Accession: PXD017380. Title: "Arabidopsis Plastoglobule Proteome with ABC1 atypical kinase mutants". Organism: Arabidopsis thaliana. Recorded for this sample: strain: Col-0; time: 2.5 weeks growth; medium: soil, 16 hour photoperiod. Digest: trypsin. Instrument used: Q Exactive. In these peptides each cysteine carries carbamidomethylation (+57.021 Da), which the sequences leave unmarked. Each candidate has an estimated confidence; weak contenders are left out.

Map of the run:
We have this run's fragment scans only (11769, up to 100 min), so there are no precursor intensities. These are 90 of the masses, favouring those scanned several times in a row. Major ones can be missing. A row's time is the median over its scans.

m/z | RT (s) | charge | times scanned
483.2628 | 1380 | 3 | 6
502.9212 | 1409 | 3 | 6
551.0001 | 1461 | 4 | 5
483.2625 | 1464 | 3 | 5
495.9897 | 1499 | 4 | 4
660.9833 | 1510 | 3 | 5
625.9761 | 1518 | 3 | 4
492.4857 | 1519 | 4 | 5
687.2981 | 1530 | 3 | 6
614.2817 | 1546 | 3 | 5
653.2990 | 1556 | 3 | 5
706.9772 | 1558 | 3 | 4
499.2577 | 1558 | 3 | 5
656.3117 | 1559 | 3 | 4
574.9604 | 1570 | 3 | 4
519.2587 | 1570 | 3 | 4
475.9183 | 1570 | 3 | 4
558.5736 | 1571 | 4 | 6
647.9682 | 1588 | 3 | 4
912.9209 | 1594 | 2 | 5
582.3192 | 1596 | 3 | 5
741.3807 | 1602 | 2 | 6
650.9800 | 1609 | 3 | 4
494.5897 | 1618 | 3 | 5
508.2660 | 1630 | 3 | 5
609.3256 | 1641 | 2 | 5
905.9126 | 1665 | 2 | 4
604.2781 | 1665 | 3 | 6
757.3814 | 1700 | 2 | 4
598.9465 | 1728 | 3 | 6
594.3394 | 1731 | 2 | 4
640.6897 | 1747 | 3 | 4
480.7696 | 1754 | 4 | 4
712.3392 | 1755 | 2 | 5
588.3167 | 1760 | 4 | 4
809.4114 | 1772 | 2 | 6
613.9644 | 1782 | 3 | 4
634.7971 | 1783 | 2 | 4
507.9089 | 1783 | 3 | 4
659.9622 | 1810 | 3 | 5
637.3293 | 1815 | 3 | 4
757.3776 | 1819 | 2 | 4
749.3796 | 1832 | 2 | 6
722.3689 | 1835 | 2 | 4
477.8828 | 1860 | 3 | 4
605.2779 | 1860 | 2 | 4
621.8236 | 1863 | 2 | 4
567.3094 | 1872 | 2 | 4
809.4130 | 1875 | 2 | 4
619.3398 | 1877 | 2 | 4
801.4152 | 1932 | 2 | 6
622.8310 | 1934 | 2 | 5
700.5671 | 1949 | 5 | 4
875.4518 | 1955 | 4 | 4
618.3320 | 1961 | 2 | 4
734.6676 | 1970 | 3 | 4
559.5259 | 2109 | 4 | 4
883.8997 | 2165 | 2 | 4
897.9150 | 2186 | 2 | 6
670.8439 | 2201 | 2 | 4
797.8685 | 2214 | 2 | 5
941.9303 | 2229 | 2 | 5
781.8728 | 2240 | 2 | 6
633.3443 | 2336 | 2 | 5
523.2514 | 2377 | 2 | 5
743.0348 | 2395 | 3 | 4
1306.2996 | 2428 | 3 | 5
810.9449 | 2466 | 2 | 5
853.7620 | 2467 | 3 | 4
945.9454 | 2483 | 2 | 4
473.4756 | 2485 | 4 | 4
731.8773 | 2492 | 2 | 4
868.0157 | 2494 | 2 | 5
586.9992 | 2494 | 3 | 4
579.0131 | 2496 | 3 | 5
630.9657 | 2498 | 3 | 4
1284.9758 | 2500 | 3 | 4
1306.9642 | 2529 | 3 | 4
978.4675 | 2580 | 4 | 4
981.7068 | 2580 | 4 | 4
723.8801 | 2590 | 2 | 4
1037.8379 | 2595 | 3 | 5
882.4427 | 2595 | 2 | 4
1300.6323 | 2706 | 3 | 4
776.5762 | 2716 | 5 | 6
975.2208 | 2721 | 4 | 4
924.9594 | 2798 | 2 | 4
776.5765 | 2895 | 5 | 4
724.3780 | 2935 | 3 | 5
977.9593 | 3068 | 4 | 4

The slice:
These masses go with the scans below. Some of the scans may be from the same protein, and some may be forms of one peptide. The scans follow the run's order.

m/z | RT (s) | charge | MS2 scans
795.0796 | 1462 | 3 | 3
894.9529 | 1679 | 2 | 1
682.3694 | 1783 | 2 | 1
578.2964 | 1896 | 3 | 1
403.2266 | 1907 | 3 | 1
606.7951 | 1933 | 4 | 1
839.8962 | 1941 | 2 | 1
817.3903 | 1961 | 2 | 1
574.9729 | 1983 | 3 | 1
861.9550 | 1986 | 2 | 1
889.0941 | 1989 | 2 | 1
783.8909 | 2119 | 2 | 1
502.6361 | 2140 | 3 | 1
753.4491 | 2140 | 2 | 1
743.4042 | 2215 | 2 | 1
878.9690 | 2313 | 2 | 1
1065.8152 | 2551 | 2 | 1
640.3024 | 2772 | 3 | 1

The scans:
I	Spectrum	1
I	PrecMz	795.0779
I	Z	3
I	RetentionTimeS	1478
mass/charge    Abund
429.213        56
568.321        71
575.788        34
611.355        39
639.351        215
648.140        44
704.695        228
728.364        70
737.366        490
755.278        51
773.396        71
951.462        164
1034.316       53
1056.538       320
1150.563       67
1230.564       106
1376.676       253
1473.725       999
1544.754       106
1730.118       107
Assignments:
- 1150.563: y11
- 575.788: y11^2+
- 1376.676: y13
- 1473.725: y14
- 737.366: y14^2+
- 1544.754: y15
- 951.462: y18^2+
- 1056.538: y20^2+
- 704.695: y20^3+
- 728.364: y14-18^2+
- 429.213: int(TQQA)
- 639.351: int(PITQQA)
Hits:
- TAVPITQQAPPETSTNNSSSKPK - 90%
From: UDP-sulfoquinovose synthase, chloroplastic (SQD1, O48917)

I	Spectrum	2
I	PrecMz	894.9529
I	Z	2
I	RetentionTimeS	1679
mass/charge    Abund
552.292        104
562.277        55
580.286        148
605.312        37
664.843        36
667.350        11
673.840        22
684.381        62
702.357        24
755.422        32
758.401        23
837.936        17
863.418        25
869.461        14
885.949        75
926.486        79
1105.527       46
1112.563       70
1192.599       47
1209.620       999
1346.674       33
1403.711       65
Assignments:
- 580.286: y4
- 863.418: y6
- 667.350: b7
- 926.486: b10
- 1112.563: b11
- 1209.620: b12
- 605.312: b12^2+
- 562.277: y4-18
- 1105.527: y9-17
- 1192.599: b12-17
- 885.949: precursor-18^2+
Hits:
- TPPRGTGASTWPYQNR - 85%
From: hypothetical protein (AT9943_LOCUS10917, A0A7G2EPU8)

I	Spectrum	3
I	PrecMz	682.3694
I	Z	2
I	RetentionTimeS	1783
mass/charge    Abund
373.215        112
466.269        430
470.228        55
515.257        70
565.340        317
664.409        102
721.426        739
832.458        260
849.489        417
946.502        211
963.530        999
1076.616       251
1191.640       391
Assignments:
- 466.269: y4
- 565.340: y5
- 664.409: y6
- 721.426: y7
- 849.489: y8
- 963.530: y9
- 1076.616: y10
- 1191.640: y11
- 515.257: b5
- 832.458: y8-17
- 946.502: y9-17
Hits:
- ATDLNQGVVYGVK - 99%
From: UDP-sulfoquinovose synthase, chloroplastic (SQD1, O48917)

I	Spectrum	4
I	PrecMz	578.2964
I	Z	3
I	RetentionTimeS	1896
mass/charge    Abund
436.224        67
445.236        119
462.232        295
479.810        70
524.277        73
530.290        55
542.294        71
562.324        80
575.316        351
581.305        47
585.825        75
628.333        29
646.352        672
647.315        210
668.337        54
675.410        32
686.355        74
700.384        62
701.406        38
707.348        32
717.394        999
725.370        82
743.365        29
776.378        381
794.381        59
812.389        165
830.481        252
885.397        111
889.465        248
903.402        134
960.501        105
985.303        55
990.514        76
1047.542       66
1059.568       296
Assignments:
- 462.232: y4
- 575.316: y5
- 646.352: y6
- 717.394: y7
- 830.481: y8
- 990.514: y9
- 1047.542: y10
- 542.294: b6
- 686.355: b8
- 743.365: b9
- 903.402: b10
- 628.333: y6-18
- 794.381: y17-17^2+
- 524.277: b6-18
- 581.305: b7-18
- 668.337: b8-18
- 725.370: b9-18
- 885.397: b10-18
Hits:
- QAVTAAGSGCIAALSAER - 90%
From: NADPH-dependent thioredoxin reductase 3 (NTRC, O22229)

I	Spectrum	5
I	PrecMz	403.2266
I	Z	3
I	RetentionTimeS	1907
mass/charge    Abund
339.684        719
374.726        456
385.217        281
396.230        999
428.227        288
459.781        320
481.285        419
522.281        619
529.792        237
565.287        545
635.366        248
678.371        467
Assignments: none
Hits: no peptide assigned

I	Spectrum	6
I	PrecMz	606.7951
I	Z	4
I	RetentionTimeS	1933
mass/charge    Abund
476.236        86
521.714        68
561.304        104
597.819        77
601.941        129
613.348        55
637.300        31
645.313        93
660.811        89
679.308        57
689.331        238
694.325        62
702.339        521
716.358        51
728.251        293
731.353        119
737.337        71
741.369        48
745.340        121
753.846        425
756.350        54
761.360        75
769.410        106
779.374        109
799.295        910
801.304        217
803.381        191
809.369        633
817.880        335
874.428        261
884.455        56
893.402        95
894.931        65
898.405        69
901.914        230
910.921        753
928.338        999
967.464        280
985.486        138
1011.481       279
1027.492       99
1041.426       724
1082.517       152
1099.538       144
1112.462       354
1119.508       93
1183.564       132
Assignments:
- 476.236: y4
- 702.339: y6
- 803.381: y7
- 874.428: y8
- 1011.481: y9
- 1082.517: y10
- 1183.564: y11
- 660.811: y12^2+
- 689.331: y13^2+
- 753.846: y14^2+
- 817.880: y15^2+
- 910.921: y16^2+
- 967.464: y17^2+
- 645.313: y17^3+
- 694.325: y18^3+
- 737.337: y19^3+
- 745.340: y14-17^2+
- 809.369: y15-17^2+
- 901.914: b16-17^2+
Hits:
- TLEFLWQEGHTAHATPEEAEK - 99%
From: Proline--tRNA ligase, chloroplastic/mitochondrial (OVA6, Q9FYR6)

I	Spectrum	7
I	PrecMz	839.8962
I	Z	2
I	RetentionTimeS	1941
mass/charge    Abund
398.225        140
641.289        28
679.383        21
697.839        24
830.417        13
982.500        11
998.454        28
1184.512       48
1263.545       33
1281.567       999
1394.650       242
Assignments:
- 998.454: y8
- 1184.512: y10
- 1281.567: y11
- 641.289: y11^2+
- 1394.650: y12
- 697.839: y12^2+
- 398.225: b3
- 1263.545: y11-18
Hits:
- FHLPGETEEEFSTR - 90%
From: Gamma-aminobutyrate transaminase POP2, mitochondrial (POP2, Q94CE5)

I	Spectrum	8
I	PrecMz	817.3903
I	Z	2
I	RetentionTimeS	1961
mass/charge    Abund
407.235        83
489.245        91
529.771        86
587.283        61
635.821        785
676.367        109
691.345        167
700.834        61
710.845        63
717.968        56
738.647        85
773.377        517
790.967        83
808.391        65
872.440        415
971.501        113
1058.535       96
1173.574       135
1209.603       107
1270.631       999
Assignments:
- 489.245: y4
- 773.377: y6
- 872.440: y7
- 971.501: y8
- 1058.535: y9
- 529.771: y9^2+
- 1173.574: y10
- 587.283: y10^2+
- 1270.631: y11
- 635.821: y11^2+
- 808.391: precursor-18^2+
Hits:
- SFEPDSVVHFGEQR - 99%
From: UDP-sulfoquinovose synthase, chloroplastic (SQD1, O48917)

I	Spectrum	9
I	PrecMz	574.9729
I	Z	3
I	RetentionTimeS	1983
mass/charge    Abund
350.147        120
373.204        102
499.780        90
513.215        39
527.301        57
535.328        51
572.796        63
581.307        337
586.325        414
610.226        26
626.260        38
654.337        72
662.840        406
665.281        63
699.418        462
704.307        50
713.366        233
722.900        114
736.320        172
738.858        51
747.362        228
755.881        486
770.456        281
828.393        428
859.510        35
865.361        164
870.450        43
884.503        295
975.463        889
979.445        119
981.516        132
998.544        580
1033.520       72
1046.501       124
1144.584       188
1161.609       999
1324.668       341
Assignments:
- 699.418: y6
- 770.456: y7
- 884.503: y8
- 998.544: y9
- 499.780: y9^2+
- 1161.609: y10
- 581.307: y10^2+
- 1324.668: y11
- 662.840: y11^2+
- 755.881: y12^2+
- 981.516: y9-17
- 1144.584: y10-17
- 572.796: y10-17^2+
- 747.362: y12-17^2+
- 513.215: int(WYY)
Hits:
- LVWYYNNALGRPEK - 99%
From: Gamma-aminobutyrate transaminase POP2, mitochondrial (POP2, Q94CE5)

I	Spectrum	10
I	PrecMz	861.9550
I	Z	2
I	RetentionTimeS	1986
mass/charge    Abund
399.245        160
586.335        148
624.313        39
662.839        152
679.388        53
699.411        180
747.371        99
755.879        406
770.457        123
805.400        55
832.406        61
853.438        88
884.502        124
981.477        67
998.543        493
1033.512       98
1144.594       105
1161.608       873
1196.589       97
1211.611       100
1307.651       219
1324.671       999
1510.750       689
The same neutral mass as scan 9, at another charge and at about the same time. Shared peaks include scan 9's y7, y8, y9, y10, y11, y11^2+ and y12^2+.
Assignments:
- 586.335: y5
- 770.457: y7
- 884.502: y8
- 998.543: y9
- 1161.608: y10
- 1324.671: y11
- 662.839: y11^2+
- 1510.750: y12
- 755.879: y12^2+
- 399.245: b3
- 1307.651: y11-17
- 747.371: y12-17^2+
- 853.438: precursor-17^2+
Hits:
- LVWYYNNALGRPEK - 99%
From: Gamma-aminobutyrate transaminase POP2, mitochondrial (POP2, Q94CE5)

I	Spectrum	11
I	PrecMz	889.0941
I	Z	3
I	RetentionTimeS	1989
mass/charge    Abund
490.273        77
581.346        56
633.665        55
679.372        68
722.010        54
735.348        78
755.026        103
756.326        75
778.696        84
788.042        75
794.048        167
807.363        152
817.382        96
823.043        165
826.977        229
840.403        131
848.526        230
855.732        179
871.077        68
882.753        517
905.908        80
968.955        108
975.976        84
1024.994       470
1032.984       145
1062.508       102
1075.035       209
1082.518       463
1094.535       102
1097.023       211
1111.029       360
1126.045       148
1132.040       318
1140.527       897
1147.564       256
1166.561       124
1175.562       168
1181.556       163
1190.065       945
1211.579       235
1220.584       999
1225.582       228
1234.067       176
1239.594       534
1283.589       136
Assignments: none
Hits: unknown

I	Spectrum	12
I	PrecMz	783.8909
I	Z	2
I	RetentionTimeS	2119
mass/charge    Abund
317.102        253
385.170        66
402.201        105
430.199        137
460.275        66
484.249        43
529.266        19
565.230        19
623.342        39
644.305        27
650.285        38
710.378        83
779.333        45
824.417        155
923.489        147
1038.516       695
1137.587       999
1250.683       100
Assignments:
- 460.275: y4
- 623.342: y5
- 710.378: y6
- 824.417: y7
- 923.489: y8
- 1038.516: y9
- 1137.587: y10
- 1250.683: y11
- 430.199: b4
- 529.266: b5
- 402.201: a4
Hits:
- DSNIVDVNSYAELK - 99%
From: Proline--tRNA ligase, chloroplastic/mitochondrial (OVA6, Q9FYR6)

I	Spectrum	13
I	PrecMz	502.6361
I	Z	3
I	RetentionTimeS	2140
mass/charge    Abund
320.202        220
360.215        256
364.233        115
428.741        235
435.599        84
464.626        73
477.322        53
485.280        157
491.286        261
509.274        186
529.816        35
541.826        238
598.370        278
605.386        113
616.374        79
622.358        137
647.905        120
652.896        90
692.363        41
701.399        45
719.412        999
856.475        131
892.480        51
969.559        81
Assignments:
- 509.274: y5
- 622.358: y6
- 719.412: y7
- 360.215: y7^2+
- 856.475: y8
- 428.741: y8^2+
- 969.559: y9
- 485.280: y9^2+
- 541.826: y10^2+
- 598.370: y11^2+
- 647.905: y12^2+
- 464.626: y13^3+
- 701.399: y7-18
- 477.322: int(LLLH)
Hits:
- NPVLLLHPLGGFTK - 99%
From: ATP sulfurylase 2 (APS2, Q43870)

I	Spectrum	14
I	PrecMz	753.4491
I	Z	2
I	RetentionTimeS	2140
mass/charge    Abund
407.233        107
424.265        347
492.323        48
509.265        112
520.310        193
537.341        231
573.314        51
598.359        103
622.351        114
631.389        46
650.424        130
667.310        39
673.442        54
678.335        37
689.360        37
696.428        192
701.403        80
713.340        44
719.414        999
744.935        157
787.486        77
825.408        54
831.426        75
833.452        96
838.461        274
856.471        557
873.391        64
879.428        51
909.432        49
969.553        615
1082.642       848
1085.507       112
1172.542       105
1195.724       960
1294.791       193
The same neutral mass as scan 13, in a different charge state and at about the same time. The peaks in common include that scan's y6, y7, y8, y9 and y11^2+.
Assignments:
- 622.351: y6
- 719.414: y7
- 856.471: y8
- 969.553: y9
- 1082.642: y10
- 1195.724: y11
- 598.359: y11^2+
- 1294.791: y12
- 696.428: y13^2+
- 537.341: b5
- 650.424: b6
- 787.486: b7
- 701.403: y7-18
- 838.461: y8-18
- 407.233: b4-17
- 520.310: b5-17
- 744.935: precursor-17^2+
- 673.442: int(PVLLLH)
Hits:
- NPVLLLHPLGGFTK - 99%
From: ATP sulfurylase 2 (APS2, Q43870)

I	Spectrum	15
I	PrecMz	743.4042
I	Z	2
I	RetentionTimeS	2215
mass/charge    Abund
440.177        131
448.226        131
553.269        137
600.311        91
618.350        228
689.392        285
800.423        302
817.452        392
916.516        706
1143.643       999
Assignments:
- 618.350: y6
- 689.392: y7
- 817.452: y8
- 916.516: y9
- 1143.643: y12
- 800.423: y8-17
- 440.177: b5-17
- 553.269: b6-17
Hits:
- DNLGGLVQAGIETAK - 90%
From: Carboxyl-terminal-processing peptidase 1, chloroplastic (CTPA1, F4KHG6)

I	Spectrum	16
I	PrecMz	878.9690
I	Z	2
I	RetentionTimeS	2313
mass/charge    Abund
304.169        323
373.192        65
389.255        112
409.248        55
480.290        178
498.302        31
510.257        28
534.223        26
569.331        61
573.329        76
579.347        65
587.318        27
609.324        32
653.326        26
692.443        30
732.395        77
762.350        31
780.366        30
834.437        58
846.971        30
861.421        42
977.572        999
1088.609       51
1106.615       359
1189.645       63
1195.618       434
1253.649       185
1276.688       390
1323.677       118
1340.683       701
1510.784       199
Assignments:
- 409.248: y3
- 480.290: y4
- 579.347: y5
- 692.443: y6
- 977.572: y9
- 1106.615: y10
- 1253.649: y11
- 1340.683: y12
- 1510.784: y14
- 304.169: b3
- 780.366: b7
- 1088.609: y10-18
- 1189.645: y11-64
- 1276.688: y12-64
- 1323.677: y12-17
- 587.318: b6-64
- 762.350: b7-18
- 846.971: precursor-64^2+
- 569.331: int(PSTLVA)
Hits:
- VFGISM[Oxidation]EPSTLVAYVK - 99%
From: Proline--tRNA ligase, chloroplastic/mitochondrial (OVA6, Q9FYR6)

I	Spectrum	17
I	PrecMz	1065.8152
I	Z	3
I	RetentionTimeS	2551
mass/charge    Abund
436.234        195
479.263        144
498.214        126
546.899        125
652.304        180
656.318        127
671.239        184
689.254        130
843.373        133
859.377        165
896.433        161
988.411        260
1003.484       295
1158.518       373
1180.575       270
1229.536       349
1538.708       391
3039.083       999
Assignments:
- 652.304: y6
- 896.433: y8
- 1180.575: y11
- 1538.708: y14
- 689.254: b6
- 988.411: b9
- 1158.518: b11
- 1229.536: b12
- 1003.484: y10-64
- 671.239: b6-18
Hits:
- EVEDSELADVAAVSAGNNDEIGNMIAEAM[Oxidation]SK - 85%
- EVEDSELADVAAVSAGNNDEIGNM[Oxidation]IAEAMSK - 5%
From: Chaperonin 60 subunit beta 1, chloroplastic (CPN60B1, P21240)

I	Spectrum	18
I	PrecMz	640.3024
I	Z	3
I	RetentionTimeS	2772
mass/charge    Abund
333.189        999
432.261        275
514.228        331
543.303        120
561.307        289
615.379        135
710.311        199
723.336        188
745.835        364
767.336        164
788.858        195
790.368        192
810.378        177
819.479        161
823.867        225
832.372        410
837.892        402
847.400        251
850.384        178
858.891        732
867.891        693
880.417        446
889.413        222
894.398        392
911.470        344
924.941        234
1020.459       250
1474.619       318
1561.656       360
Assignments: none
Hits: not identified

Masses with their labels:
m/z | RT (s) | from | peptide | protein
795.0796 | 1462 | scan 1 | TAVPITQQAPPETSTNNSSSKPK | SQD1
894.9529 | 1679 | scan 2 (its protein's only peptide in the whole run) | TPPRGTGASTWPYQNR | hypothetical protein (A0A7G2EPU8) (rests on one peptide)
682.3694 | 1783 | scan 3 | ATDLNQGVVYGVK | SQD1
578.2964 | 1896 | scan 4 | QAVTAAGSGCIAALSAER | NTRC
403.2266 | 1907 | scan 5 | unknown | -
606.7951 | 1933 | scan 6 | TLEFLWQEGHTAHATPEEAEK | OVA6
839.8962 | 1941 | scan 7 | FHLPGETEEEFSTR | POP2
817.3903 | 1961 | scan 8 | SFEPDSVVHFGEQR | SQD1
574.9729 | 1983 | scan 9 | LVWYYNNALGRPEK | POP2
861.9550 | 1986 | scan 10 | LVWYYNNALGRPEK | POP2
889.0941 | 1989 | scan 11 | unknown | -
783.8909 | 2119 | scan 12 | DSNIVDVNSYAELK | OVA6
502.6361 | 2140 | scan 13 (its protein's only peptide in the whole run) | NPVLLLHPLGGFTK | APS2 (rests on one peptide)
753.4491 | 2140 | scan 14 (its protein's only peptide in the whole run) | NPVLLLHPLGGFTK | APS2 (rests on one peptide)
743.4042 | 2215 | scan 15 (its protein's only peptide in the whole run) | DNLGGLVQAGIETAK | CTPA1 (rests on one peptide)
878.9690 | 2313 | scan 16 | VFGISM[Oxidation]EPSTLVAYVK | OVA6
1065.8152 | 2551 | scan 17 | EVEDSELADVAAVSAGNNDEIGNMIAEAM[Oxidation]SK (site uncertain) | CPN60B1
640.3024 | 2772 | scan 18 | unknown | -

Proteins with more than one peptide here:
- Scans 1, 3 and 8: 3 peptides of UDP-sulfoquinovose synthase, chloroplastic (SQD1, O48917). These scans cover residues 63-85, 171-184 and 287-299 of its 477 residues.
- Scans 6, 12 and 16: 3 peptides of Proline--tRNA ligase, chloroplastic/mitochondrial (OVA6, Q9FYR6). These scans cover residues 212-232, 434-449 and 468-481 of its 543 residues.
- Scans 7, 9 and 10: 2 peptides of Gamma-aminobutyrate transaminase POP2, mitochondrial (POP2, Q94CE5). These scans cover residues 168-181 and 229-242 of its 504 residues.